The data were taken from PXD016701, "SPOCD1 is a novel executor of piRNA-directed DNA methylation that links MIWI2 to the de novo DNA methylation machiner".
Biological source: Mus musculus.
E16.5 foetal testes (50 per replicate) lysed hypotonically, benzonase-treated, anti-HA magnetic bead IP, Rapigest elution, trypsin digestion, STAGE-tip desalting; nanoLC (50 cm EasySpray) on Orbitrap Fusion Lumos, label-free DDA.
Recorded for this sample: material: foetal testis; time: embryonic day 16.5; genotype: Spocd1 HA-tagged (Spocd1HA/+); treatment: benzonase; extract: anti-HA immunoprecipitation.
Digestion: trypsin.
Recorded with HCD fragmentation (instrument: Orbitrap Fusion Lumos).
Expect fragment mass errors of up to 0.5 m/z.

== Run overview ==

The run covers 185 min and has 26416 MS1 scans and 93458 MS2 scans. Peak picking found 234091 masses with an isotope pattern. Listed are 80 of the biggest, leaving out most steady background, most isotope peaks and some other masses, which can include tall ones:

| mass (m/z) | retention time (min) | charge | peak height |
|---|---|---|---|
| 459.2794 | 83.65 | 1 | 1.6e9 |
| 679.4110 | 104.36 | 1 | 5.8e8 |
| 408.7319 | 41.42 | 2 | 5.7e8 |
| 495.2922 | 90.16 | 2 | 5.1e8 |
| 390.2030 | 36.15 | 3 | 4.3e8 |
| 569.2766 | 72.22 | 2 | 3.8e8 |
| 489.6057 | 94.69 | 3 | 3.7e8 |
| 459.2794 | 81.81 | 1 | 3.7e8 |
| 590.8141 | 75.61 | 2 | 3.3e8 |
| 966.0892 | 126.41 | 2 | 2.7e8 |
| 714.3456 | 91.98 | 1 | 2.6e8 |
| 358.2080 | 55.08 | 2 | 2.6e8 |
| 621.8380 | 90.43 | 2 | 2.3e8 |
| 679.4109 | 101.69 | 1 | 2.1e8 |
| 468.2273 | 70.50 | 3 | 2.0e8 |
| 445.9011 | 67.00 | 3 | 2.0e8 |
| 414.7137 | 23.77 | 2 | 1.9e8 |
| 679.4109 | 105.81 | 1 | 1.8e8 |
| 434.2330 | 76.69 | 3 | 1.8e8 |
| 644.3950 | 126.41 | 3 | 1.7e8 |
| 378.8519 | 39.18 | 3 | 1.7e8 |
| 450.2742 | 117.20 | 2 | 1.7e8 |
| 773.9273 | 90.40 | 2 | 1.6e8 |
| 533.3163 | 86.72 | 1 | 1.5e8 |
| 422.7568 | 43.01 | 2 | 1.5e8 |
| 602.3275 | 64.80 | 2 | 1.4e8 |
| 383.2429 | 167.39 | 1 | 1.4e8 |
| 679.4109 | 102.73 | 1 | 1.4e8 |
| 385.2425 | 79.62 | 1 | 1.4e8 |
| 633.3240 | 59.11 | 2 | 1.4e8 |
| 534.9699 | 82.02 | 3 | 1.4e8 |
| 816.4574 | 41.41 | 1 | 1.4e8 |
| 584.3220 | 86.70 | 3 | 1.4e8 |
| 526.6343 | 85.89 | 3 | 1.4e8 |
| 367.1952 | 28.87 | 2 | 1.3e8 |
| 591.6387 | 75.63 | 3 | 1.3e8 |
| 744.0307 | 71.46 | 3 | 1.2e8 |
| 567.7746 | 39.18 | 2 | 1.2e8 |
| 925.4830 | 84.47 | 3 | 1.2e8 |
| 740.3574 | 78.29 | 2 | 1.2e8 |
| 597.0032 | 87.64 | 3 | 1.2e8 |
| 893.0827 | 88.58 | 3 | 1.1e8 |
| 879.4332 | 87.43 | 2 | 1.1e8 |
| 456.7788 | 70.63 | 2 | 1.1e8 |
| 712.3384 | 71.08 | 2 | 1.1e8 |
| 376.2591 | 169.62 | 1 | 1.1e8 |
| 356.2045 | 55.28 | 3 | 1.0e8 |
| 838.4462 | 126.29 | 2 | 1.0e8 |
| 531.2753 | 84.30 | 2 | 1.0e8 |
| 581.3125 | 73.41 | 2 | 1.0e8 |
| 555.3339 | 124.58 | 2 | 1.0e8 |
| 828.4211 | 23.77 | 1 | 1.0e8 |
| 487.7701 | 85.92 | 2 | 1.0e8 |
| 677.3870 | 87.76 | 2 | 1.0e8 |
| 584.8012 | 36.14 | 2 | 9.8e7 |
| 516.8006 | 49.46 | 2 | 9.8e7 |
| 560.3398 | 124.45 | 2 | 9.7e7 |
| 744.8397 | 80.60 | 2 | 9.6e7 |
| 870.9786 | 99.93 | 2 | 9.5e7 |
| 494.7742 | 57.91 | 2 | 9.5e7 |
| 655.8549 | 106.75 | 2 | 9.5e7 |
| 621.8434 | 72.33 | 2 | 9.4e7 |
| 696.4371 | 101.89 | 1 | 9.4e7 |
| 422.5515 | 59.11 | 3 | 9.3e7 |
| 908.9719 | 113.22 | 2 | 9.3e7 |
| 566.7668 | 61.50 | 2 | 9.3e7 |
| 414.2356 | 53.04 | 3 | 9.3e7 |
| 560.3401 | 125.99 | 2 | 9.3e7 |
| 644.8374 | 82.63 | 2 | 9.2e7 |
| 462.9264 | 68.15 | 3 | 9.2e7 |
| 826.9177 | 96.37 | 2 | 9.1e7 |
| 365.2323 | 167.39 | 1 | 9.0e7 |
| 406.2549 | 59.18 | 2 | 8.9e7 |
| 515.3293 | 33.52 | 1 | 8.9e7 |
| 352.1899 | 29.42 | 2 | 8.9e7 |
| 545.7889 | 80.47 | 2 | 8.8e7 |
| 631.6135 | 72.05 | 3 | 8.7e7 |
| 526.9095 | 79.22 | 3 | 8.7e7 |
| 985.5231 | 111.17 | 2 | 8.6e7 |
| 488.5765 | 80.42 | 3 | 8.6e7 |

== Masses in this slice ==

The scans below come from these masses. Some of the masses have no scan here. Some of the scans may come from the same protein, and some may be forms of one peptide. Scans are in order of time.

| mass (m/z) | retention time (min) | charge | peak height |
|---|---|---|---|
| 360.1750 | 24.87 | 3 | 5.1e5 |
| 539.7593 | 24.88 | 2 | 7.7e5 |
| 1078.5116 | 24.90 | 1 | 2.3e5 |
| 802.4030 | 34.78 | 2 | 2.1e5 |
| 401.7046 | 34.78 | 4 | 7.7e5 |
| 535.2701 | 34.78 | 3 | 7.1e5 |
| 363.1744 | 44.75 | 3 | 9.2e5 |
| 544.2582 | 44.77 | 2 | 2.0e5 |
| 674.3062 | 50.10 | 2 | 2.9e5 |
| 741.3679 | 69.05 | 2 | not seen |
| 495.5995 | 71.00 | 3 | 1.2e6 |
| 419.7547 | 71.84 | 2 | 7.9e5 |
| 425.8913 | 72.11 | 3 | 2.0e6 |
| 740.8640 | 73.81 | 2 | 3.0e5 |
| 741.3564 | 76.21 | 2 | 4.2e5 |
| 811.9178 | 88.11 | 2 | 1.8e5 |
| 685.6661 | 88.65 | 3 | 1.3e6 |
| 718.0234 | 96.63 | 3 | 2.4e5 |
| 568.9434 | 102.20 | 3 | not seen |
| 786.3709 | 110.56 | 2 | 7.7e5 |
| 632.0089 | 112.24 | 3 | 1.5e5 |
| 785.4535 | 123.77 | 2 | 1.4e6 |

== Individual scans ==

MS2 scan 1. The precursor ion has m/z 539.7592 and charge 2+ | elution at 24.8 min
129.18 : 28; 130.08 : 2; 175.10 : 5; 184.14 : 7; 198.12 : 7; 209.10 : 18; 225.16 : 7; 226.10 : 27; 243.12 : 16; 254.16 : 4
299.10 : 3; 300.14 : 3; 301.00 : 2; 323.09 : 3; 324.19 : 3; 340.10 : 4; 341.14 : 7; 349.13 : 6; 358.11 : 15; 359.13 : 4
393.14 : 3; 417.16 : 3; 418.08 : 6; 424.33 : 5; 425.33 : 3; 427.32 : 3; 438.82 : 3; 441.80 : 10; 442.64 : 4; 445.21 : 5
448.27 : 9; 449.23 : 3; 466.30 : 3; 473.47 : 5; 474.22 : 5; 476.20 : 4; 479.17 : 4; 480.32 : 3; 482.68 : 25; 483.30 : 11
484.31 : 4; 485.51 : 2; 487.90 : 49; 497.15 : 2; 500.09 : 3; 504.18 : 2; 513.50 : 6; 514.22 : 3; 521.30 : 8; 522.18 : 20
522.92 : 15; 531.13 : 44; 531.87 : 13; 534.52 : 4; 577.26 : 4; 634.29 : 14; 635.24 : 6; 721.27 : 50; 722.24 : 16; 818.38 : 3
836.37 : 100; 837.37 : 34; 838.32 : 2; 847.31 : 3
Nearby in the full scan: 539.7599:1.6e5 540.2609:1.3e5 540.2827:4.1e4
What it could be:
  NKDSGEVSSR	almost certain, 99%
Protein: Calcium uptake protein 1, mitochondrial (Micu1, Q8VCX5)
Ions assigned: 175.10 (y1); 225.16 (b2-H2O); 226.10 (b2-NH3); 243.12 (b2); 340.10 (b3-H2O); 341.14 (b3-NH3); 349.13 (y3); 358.11 (b3); 359.13 (b3 13C); 417.16 (a4); 445.21 (b4); 448.27 (y4); 449.23 (y4 13C); 482.68 (y9++); 531.13 (precursor-H2O++); 577.26 (y5); 634.29 (y6); 635.24 (y6 13C); 721.27 (y7); 722.24 (y7 13C); 818.38 (y8-H2O); 836.37 (y8); 837.37 (y8 13C)

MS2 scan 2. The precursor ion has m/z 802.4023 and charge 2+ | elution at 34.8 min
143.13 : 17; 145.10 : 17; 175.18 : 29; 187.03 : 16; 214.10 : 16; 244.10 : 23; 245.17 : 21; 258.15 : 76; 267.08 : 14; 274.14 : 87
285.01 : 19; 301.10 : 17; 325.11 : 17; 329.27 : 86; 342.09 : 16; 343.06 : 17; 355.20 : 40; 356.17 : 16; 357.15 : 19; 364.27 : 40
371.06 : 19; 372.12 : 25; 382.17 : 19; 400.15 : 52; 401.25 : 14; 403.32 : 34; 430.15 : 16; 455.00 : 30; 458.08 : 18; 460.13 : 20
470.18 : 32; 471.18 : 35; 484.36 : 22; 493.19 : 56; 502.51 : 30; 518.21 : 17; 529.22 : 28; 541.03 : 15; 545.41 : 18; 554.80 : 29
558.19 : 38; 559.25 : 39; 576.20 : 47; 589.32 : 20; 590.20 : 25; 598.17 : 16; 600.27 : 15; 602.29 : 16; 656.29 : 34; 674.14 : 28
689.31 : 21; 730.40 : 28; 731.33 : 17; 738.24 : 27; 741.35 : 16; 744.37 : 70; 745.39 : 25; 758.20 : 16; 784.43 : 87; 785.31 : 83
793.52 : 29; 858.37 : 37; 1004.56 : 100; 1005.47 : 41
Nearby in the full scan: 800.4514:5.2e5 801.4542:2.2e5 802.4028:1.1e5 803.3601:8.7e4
What it could be:
  AADAAAEPYPEDKKK	almost certain, 99%
Protein: Calcium uptake protein 1, mitochondrial (Micu1, Q8VCX5)
Ions assigned: 143.13 (b2); 258.15 (b3); 301.10 (a4); 329.27 (b4); 372.12 (a5); 382.17 (b5-H2O); 400.15 (b5); 401.25 (b5 13C); 403.32 (y3); 471.18 (b6); 518.21 (y4); 600.27 (b7); 674.14 (y12++); 744.37 (y6); 745.39 (y6 13C); 793.52 (precursor-H2O++); 1004.56 (y8); 1005.47 (y8 13C)

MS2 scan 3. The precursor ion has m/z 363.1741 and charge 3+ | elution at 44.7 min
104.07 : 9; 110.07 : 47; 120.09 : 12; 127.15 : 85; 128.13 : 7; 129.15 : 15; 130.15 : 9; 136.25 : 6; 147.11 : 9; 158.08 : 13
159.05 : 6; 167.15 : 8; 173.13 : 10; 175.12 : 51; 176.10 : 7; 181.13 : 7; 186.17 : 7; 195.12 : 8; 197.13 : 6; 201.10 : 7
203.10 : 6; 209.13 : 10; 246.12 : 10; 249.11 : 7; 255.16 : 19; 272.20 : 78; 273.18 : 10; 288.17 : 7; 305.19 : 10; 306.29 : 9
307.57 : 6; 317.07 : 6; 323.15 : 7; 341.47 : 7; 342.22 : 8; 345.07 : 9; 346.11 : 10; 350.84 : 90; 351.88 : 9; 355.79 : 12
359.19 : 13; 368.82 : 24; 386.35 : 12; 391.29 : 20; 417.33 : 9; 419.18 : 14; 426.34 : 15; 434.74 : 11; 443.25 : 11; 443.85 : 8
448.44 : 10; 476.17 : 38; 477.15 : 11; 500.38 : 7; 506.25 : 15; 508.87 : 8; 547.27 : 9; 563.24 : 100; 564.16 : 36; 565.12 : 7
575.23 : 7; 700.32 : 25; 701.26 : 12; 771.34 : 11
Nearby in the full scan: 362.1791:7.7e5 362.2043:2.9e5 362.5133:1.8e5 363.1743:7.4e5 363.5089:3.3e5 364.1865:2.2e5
What it could be:
  AMNAHGFSPR	almost certain, 99%
Protein: Pikachurin (Egflam, Q4VBE4)
Ions assigned: 104.07 (M immonium); 110.07 (H immonium); 120.09 (F immonium); 158.08 (y1-NH3); 175.12 (y1); 203.10 (b2); 255.16 (y2-NH3); 272.20 (y2); 317.07 (b3); 350.84 (y6++); 359.19 (y3); 386.35 (y7++); 443.25 (y8++); 506.25 (y4); 508.87 (y9++); 563.24 (y5); 564.16 (y5 13C); 700.32 (y6); 701.26 (y6 13C); 771.34 (y7)

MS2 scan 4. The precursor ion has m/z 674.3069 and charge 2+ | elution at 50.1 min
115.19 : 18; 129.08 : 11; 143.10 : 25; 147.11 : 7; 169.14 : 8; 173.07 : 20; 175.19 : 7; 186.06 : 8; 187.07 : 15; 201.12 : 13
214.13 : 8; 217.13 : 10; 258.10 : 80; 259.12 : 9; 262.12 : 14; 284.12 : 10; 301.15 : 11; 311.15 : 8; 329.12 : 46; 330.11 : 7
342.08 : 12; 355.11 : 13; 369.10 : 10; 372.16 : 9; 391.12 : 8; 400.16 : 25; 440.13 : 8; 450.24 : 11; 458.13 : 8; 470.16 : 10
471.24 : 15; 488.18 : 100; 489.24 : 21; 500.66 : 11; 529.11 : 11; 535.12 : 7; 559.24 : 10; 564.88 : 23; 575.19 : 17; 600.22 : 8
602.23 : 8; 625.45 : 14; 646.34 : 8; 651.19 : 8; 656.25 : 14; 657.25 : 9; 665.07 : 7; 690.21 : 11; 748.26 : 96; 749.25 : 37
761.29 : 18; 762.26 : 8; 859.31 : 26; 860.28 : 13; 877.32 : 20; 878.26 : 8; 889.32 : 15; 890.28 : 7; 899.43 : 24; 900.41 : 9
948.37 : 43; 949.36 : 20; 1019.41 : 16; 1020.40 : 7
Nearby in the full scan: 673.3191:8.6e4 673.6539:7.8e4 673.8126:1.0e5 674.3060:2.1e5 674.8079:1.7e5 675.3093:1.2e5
Against scan 2, the neutral mass is about 256.19 Da lighter. Recurring here: that scan's b2, b3, b4, b5, b6 and b7. Moved by the same mass: scan 2's y3 to 147.11 (y1 here), y4 to 262.12 (y2 here), y6 to 488.18 (y4 here), y8 to 748.26 (y6 here).
What it could be:
  AADAAAEPYPEDK	almost certain, 99%
Protein: Calcium uptake protein 1, mitochondrial (Micu1, Q8VCX5)
Ions assigned: 115.19 (a2); 129.08 (y1-H2O); 143.10 (b2); 147.11 (y1); 258.10 (b3); 262.12 (y2); 301.15 (a4); 311.15 (b4-H2O); 329.12 (b4); 372.16 (a5); 391.12 (y3); 400.16 (b5); 470.16 (y4-H2O); 471.24 (b6); 488.18 (y4); 489.24 (y4 13C); 600.22 (b7); 651.19 (y5); 748.26 (y6); 749.25 (y6 13C); 877.32 (y7); 878.26 (y7 13C); 948.37 (y8); 949.36 (y8 13C); 1019.41 (y9); 1020.40 (y9 13C)

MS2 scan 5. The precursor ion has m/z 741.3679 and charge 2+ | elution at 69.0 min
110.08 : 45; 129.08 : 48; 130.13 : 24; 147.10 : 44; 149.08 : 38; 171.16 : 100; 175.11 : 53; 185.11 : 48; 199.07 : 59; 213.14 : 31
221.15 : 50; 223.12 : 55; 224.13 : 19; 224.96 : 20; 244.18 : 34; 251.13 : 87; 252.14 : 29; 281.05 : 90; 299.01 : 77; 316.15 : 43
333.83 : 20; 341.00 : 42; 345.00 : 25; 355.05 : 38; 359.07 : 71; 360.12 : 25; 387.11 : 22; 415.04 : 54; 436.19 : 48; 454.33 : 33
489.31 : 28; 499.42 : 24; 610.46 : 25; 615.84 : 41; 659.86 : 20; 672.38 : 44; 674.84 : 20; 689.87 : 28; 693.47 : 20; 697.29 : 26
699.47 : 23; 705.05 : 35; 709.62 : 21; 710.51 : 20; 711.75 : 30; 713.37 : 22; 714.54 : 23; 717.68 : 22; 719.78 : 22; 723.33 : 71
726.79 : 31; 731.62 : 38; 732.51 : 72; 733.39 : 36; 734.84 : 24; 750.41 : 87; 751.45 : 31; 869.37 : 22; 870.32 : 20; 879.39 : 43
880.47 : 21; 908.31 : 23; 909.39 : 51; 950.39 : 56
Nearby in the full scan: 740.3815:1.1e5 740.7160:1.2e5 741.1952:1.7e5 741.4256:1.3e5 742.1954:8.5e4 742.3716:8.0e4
What it could be:
  VVEGM[+15.9949]AEGGFTQIK	almost certain, 99%
Protein: Pikachurin (Egflam, Q4VBE4)
Ions assigned: 129.08 (y1-H2O); 147.10 (y1); 171.16 (a2); 199.07 (b2); 489.31 (y4); 693.47 (y6); 732.51 (precursor-H2O++); 750.41 (y7); 751.45 (y7 13C); 879.39 (y8); 880.47 (y8 13C); 950.39 (y9)

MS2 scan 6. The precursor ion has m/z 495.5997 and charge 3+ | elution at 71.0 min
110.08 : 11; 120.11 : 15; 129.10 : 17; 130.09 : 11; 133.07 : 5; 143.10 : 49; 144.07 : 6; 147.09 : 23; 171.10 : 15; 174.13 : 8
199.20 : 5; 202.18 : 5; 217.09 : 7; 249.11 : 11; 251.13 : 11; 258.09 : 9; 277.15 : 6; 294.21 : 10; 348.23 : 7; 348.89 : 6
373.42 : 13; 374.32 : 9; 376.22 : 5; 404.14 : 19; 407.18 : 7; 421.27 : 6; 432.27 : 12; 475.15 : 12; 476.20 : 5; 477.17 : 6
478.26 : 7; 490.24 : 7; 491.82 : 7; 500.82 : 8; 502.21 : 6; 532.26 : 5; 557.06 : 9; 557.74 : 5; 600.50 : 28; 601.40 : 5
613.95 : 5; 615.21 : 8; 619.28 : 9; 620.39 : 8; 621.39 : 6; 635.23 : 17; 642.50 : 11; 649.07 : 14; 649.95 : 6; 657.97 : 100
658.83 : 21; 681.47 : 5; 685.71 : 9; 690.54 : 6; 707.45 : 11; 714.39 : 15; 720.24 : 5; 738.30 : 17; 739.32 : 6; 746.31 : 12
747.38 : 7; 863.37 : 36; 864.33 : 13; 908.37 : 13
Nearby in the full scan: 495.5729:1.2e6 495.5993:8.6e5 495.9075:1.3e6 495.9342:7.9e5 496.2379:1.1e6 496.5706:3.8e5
What it could be:
  NSGILHPFSGSIQK	almost certain, 99%
Protein: Pikachurin (Egflam, Q4VBE4)
Ions assigned: 110.08 (H immonium); 120.11 (F immonium); 147.09 (y1); 174.13 (a2); 202.18 (b2); 258.09 (y2-NH3); 432.27 (y8++); 475.15 (y4); 476.20 (y4 13C); 477.17 (b9++); 500.82 (y9++); 532.26 (y5); 557.06 (y10++); 613.95 (y11++); 619.28 (y6); 642.50 (y12++); 685.71 (y13++); 863.37 (y8); 864.33 (y8 13C)

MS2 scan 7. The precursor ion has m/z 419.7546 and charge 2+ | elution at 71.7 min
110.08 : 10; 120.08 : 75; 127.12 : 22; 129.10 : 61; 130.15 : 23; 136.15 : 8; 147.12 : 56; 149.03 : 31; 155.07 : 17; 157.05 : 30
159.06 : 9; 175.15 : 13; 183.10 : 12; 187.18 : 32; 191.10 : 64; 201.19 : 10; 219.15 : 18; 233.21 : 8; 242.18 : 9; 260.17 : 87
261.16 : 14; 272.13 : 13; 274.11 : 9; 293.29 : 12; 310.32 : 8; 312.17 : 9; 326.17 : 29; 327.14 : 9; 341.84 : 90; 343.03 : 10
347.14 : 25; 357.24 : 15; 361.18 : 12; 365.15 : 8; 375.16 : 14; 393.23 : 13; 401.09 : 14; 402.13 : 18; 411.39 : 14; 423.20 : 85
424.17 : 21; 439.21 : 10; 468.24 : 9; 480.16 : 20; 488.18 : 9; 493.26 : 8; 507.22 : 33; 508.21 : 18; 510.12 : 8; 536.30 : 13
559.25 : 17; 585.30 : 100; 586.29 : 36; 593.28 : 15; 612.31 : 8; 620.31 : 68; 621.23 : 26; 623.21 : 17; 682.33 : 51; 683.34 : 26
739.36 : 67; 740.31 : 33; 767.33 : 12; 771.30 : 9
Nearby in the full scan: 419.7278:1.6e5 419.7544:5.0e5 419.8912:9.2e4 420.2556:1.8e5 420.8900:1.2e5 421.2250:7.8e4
What it could be:
  VGPPLDIK	almost certain, 99%
Protein: Pikachurin (Egflam, Q4VBE4)
Ions assigned: 129.10 (a2); 147.12 (y1); 157.05 (b2); 242.18 (y2-H2O); 260.17 (y2); 293.29 (y5++); 341.84 (y6++); 375.16 (y3); 488.18 (y4); 585.30 (y5); 586.29 (y5 13C); 682.33 (y6); 683.34 (y6 13C); 739.36 (y7); 740.31 (y7 13C)

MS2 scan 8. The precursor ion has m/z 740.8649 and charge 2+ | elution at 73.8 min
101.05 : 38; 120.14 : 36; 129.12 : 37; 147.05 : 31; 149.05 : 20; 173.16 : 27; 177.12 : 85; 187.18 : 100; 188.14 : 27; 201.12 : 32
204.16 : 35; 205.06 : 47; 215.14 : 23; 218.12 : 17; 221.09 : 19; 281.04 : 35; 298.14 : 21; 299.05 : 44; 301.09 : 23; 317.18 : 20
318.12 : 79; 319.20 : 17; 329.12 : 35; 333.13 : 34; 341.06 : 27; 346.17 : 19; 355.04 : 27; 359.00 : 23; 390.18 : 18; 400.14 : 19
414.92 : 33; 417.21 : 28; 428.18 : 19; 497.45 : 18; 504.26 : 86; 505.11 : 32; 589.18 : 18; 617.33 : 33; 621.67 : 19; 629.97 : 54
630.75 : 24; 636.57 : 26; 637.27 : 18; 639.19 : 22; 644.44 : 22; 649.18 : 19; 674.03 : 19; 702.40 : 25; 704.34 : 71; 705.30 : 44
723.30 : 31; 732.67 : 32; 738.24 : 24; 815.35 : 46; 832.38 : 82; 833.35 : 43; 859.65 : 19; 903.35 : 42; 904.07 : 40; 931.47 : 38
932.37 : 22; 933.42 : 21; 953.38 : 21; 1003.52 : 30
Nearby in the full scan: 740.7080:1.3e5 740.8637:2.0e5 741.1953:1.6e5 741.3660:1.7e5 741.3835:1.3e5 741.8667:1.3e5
What it could be:
  GFQGC[+57.0215]VQSLSVNGK	almost certain, 99%
Protein: Pikachurin (Egflam, Q4VBE4)
Ions assigned: 120.14 (F immonium); 129.12 (y1-H2O); 147.05 (y1); 177.12 (a2); 204.16 (y2); 205.06 (b2); 301.09 (y3-NH3); 318.12 (y3); 333.13 (b3); 390.18 (b4); 400.14 (y4-NH3); 417.21 (y4); 504.26 (y5); 505.11 (y5 13C); 617.33 (y6); 649.18 (b6); 704.34 (y7); 832.38 (y8); 833.35 (y8 13C); 931.47 (y9); 932.37 (y9 13C)

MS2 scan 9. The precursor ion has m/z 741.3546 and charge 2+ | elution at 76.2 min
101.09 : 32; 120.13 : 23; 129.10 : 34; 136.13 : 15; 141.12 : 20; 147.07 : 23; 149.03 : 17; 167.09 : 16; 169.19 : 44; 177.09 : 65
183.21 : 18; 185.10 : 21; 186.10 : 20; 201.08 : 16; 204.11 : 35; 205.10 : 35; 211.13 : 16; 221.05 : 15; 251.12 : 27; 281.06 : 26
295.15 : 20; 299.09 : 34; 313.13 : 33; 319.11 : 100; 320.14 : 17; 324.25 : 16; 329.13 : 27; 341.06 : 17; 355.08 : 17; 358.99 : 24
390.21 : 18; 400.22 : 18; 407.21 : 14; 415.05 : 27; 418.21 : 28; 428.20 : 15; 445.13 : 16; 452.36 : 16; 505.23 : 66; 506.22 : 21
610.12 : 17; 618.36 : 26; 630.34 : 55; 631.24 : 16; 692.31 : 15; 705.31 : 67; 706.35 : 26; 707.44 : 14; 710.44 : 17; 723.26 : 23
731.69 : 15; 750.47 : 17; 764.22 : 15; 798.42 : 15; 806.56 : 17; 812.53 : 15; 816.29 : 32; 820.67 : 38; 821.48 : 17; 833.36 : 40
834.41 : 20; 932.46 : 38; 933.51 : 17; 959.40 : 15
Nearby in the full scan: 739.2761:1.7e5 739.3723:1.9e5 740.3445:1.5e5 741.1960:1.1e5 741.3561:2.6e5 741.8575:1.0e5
Compared with scan 8, the neutral mass is about 0.98 Da heavier. The peaks in common include scan 8's b4, y1 and y2.
What it could be:
  GFQGC[+57.0215]VQSLSVN[+0.9840]GK	almost certain, 99%
Protein: Pikachurin (Egflam, Q4VBE4)
Ions assigned: 120.13 (F immonium); 129.10 (y1-H2O); 147.07 (y1); 177.09 (a2); 204.11 (y2); 319.11 (y3); 390.21 (b4); 400.22 (y4-H2O); 418.21 (y4); 505.23 (y5); 506.22 (y5 13C); 618.36 (y6); 705.31 (y7); 706.35 (y7 13C); 833.36 (y8); 834.41 (y8 13C); 932.46 (y9); 933.51 (y9 13C); 959.40 (b9-H2O)

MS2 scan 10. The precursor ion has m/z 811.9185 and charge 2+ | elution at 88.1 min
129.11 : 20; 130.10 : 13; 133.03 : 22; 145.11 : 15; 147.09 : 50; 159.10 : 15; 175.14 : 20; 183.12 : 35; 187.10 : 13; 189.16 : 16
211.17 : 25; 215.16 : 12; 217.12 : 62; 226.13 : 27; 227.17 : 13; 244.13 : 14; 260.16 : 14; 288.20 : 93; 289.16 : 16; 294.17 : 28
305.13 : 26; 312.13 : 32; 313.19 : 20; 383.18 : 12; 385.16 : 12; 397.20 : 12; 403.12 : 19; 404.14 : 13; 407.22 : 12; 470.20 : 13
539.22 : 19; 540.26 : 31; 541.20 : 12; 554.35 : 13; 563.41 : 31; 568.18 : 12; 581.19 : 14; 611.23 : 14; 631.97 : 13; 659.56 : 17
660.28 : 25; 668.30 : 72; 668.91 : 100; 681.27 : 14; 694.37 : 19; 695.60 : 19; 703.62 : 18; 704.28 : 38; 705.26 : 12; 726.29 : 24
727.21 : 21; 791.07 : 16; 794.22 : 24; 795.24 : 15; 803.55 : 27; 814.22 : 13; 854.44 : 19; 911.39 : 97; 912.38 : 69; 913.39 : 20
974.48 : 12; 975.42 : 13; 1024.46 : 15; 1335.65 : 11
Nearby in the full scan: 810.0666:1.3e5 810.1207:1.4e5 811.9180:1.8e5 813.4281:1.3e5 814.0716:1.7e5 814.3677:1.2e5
What it could be:
  SEAPLTLGQWHDLR	almost certain, 99%
Protein: Pikachurin (Egflam, Q4VBE4)
Ions assigned: 159.10 (W immonium); 175.14 (y1); 189.16 (a2); 217.12 (b2); 260.16 (a3); 288.20 (y2); 385.16 (b4); 403.12 (y3); 470.20 (a5); 540.26 (y4); 541.20 (y4 13C); 563.41 (y9++); 668.30 (y11++ or b12++); 694.37 (b7-H2O); 704.28 (y12++); 726.29 (y5); 854.44 (y6); 911.39 (y7); 912.38 (y7 13C); 1024.46 (y8); 1335.65 (b12 or y11)

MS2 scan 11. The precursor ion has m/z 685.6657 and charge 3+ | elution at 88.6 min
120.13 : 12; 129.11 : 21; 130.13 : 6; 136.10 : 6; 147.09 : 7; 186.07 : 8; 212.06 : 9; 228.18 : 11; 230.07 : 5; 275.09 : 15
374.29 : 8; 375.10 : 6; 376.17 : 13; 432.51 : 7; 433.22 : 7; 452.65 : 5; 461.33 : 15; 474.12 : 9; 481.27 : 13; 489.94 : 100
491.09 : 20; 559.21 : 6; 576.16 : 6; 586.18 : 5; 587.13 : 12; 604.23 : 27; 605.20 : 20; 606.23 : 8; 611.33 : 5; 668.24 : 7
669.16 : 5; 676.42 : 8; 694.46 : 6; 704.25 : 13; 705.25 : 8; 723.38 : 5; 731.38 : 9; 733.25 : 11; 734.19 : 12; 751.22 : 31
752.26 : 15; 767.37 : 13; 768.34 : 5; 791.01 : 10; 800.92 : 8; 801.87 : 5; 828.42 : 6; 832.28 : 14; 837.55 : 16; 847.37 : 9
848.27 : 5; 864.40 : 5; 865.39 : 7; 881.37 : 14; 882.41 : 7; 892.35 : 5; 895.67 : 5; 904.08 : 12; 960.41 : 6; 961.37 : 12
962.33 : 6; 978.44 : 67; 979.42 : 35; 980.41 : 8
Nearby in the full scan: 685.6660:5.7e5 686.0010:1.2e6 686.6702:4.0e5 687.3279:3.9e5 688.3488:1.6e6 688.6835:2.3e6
What it could be:
  C[+57.0215]NTDIFIGGVPNYDDVKK	almost certain, 99%
Protein: Pikachurin (Egflam, Q4VBE4)
Ions assigned: 120.13 (F immonium); 136.10 (Y immonium); 147.09 (y1); 275.09 (y2 or b2); 374.29 (y3); 376.17 (b3); 461.33 (b8++); 474.12 (b4-NH3); 489.94 (b9++ or y8++); 576.16 (a5); 604.23 (b5 or y5); 733.25 (b6-H2O); 734.19 (b6-NH3); 751.22 (b6); 752.26 (b6 13C); 767.37 (y6); 768.34 (y6 13C); 832.28 (b15-H2O++); 847.37 (b7-NH3); 848.27 (b7-NH3 13C); 881.37 (y7); 882.41 (y7 13C); 961.37 (y8-NH3 or b9-NH3); 978.44 (y8 or b9)

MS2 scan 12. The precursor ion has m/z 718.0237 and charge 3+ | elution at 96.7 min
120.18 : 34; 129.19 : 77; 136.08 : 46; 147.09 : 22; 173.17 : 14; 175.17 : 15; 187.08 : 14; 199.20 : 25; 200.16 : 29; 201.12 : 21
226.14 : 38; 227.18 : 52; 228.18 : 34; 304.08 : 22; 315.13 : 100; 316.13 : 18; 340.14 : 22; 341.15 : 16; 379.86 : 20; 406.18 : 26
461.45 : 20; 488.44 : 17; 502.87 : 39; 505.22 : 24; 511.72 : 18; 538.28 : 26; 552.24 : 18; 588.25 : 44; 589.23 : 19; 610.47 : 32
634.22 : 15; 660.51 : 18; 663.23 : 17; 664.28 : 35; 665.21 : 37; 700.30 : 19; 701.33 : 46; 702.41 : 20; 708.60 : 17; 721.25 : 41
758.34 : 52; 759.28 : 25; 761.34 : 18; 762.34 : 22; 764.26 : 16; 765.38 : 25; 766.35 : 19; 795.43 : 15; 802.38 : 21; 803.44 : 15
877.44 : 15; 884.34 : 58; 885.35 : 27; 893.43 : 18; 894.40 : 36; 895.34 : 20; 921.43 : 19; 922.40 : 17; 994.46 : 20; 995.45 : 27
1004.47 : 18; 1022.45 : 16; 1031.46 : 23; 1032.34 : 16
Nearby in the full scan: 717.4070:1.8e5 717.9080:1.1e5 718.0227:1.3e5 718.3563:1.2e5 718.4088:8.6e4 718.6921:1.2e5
What it could be:
  RSGSSIIGYTVFYSEVGSDK	almost certain, 99%
Protein: Pikachurin (Egflam, Q4VBE4)
Ions assigned: 120.18 (F immonium); 129.19 (a1 or y1-H2O); 136.08 (Y immonium); 147.09 (y1); 175.17 (y3++); 379.86 (b8++); 406.18 (y4); 461.45 (b9++); 502.87 (b10-H2O++); 505.22 (y5); 511.72 (b10++); 552.24 (b11-H2O++); 588.25 (b6); 589.23 (b6 13C); 634.22 (y6); 701.33 (b7); 702.41 (b7 13C); 721.25 (y7); 758.34 (b8); 759.28 (b8 13C); 884.34 (y8); 885.35 (y8 13C); 893.43 (a9 or b17-H2O++); 921.43 (b9); 994.46 (b19-H2O++ or a10); 1004.47 (b10-H2O); 1022.45 (b10); 1031.46 (y9); 1032.34 (y9 13C)

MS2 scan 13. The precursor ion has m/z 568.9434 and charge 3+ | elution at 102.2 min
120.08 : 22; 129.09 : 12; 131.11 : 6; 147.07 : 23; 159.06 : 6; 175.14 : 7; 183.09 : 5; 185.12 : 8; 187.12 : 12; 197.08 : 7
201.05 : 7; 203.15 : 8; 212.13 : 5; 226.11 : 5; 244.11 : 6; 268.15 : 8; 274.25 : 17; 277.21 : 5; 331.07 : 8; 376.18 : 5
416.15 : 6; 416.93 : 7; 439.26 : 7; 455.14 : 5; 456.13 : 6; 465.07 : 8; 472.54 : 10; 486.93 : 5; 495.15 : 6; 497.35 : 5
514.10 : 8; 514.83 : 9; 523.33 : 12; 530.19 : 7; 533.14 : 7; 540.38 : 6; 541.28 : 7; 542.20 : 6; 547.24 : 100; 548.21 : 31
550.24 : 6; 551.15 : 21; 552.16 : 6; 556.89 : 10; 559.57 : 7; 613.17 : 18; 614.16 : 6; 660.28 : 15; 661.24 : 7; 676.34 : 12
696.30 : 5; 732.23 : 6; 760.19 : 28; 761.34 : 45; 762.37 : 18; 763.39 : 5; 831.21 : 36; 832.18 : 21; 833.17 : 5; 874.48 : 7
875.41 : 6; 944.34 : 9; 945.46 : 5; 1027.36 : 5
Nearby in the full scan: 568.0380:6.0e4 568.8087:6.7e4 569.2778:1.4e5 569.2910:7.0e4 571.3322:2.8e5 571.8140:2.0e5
What it could be:
  HC[+57.0215]EDAFALTIPQFR	almost certain, 99%
Protein: Pikachurin (Egflam, Q4VBE4)
Ions assigned: 120.08 (F immonium); 175.14 (y1); 274.25 (y4++); 416.15 (b7++); 472.54 (b8++); 514.10 (a4 or b9-H2O++); 523.33 (b9++); 530.19 (y4-NH3); 547.24 (y4); 548.21 (y4 13C); 613.17 (b5); 614.16 (b5 13C); 660.28 (y5); 661.24 (y5 13C); 732.23 (a6); 760.19 (b6); 761.34 (y6); 762.37 (y6 13C); 831.21 (b7); 832.18 (b7 13C); 874.48 (y7); 944.34 (b8); 1027.36 (b9-H2O)

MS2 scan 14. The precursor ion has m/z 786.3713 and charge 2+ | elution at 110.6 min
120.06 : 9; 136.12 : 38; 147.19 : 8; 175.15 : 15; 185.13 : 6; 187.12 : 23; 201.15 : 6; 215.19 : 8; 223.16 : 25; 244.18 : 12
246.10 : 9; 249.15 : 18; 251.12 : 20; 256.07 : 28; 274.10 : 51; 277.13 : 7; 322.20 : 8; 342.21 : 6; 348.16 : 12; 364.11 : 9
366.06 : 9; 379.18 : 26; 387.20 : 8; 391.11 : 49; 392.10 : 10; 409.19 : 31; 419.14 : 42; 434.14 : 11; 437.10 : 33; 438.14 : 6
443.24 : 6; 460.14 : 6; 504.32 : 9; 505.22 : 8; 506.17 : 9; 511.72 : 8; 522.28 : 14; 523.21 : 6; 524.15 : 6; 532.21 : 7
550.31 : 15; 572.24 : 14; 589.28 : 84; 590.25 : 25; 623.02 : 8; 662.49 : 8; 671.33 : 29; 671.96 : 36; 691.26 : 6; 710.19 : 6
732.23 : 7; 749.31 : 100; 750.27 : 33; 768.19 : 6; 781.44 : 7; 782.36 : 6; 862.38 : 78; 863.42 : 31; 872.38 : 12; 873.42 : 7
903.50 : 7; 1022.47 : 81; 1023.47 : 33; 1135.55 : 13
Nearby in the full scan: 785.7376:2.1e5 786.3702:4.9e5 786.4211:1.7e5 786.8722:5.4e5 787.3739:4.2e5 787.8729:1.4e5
What it could be:
  ADSYIC[+57.0215]LC[+57.0215]PLGFR	almost certain, 99%
Protein: Pikachurin (Egflam, Q4VBE4)
Ions assigned: 120.06 (F immonium); 136.12 (Y immonium); 175.15 (y1); 187.12 (b2); 246.10 (a3); 256.07 (b3-H2O); 274.10 (b3); 322.20 (y2); 379.18 (y3); 409.19 (a4); 419.14 (b4-H2O); 437.10 (b4); 438.14 (b4 13C); 511.72 (y8++); 522.28 (a5); 532.21 (b5-H2O); 550.31 (b5); 572.24 (y5-NH3); 589.28 (y5); 590.25 (y5 13C); 710.19 (b6); 732.23 (y6-NH3); 749.31 (y6); 750.27 (y6 13C); 862.38 (y7); 863.42 (y7 13C); 1022.47 (y8); 1023.47 (y8 13C); 1135.55 (y9)

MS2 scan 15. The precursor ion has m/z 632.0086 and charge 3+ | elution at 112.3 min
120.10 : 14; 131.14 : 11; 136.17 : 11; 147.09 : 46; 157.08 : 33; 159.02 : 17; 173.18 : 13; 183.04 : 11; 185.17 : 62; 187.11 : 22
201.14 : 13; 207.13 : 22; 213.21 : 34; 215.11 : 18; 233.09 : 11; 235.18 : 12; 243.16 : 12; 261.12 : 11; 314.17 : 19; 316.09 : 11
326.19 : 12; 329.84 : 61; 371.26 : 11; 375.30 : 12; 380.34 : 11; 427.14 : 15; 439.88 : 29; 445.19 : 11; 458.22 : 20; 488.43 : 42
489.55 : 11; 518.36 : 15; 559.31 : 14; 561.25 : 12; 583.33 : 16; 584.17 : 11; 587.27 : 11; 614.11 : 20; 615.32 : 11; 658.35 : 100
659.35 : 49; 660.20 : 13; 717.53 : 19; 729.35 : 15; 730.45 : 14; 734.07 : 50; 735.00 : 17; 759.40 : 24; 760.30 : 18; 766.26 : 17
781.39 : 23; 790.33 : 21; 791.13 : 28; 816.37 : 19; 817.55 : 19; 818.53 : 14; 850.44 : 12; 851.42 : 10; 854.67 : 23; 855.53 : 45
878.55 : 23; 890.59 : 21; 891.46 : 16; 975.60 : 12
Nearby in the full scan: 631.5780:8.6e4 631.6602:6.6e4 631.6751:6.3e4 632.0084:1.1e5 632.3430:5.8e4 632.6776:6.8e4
What it could be:
  SFEPPPYTPPPILSPVR	highly likely, 95%
Protein: Mitotic deacetylase associated SANT domain protein (Mideas, E9Q2I4)
Ions assigned: 120.10 (F immonium); 136.17 (Y immonium); 157.08 (y1-H2O); 207.13 (a2); 235.18 (b2); 371.26 (y3); 439.88 (y8++); 458.22 (y4); 488.43 (y9++); 717.53 (y13++); 766.26 (y14++); 781.39 (y7); 878.55 (y8); 975.60 (y9)

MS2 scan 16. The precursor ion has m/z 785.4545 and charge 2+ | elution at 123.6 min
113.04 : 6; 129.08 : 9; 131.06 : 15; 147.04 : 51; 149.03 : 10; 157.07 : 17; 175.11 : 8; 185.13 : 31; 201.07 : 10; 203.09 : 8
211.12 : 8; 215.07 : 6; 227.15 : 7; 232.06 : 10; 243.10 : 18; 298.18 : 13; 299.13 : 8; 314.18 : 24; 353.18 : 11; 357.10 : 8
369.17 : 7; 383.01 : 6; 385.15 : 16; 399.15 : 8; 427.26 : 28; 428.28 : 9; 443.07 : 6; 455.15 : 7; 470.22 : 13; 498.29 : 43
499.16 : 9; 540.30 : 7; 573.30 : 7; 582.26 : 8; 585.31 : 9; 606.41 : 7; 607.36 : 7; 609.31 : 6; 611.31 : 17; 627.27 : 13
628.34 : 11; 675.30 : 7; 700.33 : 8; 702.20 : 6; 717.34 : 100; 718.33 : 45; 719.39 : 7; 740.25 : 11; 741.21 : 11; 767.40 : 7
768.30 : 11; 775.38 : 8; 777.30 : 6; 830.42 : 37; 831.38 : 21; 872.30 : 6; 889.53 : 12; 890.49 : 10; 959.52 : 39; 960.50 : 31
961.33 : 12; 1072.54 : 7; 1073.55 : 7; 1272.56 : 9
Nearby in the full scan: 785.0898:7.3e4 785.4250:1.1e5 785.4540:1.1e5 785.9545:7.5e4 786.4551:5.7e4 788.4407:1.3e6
What it could be:
  AIIEAIEIPQFIGR	almost certain, 99%
Protein: a variant or close relative of Pikachurin (Egflam, Q4VBE4)
Ions assigned: 157.07 (a2 or y1-H2O); 175.11 (y1); 185.13 (b2); 215.07 (y2-NH3); 232.06 (y2); 298.18 (b3); 399.15 (a4); 427.26 (b4); 428.28 (b4 13C); 470.22 (a5); 498.29 (b5); 499.16 (b5 13C); 611.31 (b6); 700.33 (y6-NH3); 717.34 (y6); 718.33 (y6 13C); 740.25 (b7); 830.42 (y7); 831.38 (y7 13C); 959.52 (y8); 960.50 (y8 13C); 1072.54 (y9); 1272.56 (y11)

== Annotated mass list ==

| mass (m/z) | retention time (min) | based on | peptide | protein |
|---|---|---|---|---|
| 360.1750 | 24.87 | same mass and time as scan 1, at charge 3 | NKDSGEVSSR | Micu1 |
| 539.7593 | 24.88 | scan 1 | NKDSGEVSSR | Micu1 |
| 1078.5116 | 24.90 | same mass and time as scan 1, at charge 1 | NKDSGEVSSR | Micu1 |
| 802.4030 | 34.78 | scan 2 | AADAAAEPYPEDKKK | Micu1 |
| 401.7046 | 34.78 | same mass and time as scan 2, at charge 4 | AADAAAEPYPEDKKK | Micu1 |
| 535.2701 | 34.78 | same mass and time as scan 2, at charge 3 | AADAAAEPYPEDKKK | Micu1 |
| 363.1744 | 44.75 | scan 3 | AMNAHGFSPR | Egflam |
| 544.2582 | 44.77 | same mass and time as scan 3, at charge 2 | AMNAHGFSPR | Egflam |
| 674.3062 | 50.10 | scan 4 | AADAAAEPYPEDK | Micu1 |
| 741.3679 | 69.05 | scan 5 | VVEGM[+15.9949]AEGGFTQIK | Egflam |
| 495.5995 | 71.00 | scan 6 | NSGILHPFSGSIQK | Egflam |
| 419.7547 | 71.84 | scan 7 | VGPPLDIK | Egflam |
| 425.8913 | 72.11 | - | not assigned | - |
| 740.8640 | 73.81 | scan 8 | GFQGC[+57.0215]VQSLSVNGK | Egflam |
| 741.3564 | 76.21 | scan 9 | GFQGC[+57.0215]VQSLSVN[+0.9840]GK | Egflam |
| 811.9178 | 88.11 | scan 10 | SEAPLTLGQWHDLR | Egflam |
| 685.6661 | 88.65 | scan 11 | C[+57.0215]NTDIFIGGVPNYDDVKK | Egflam |
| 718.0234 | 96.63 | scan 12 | RSGSSIIGYTVFYSEVGSDK | Egflam |
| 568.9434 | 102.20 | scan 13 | HC[+57.0215]EDAFALTIPQFR | Egflam |
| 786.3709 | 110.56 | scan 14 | ADSYIC[+57.0215]LC[+57.0215]PLGFR | Egflam |
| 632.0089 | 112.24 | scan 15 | SFEPPPYTPPPILSPVR | Mideas |
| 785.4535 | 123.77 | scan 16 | AIIEAIEIPQFIGR | a variant or close relative of Egflam |

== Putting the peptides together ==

- Scans 1, 2 and 4: 3 peptides of Calcium uptake protein 1, mitochondrial (Micu1, Q8VCX5). These scans cover residues 76-85 and 89-103 of its 477 residues.
- Scans 3, 5, 6, 7, 8, 9, 10, 11, 12, 13, 14 and 16: 11 peptides of Pikachurin (Egflam, Q4VBE4) or of its close relatives.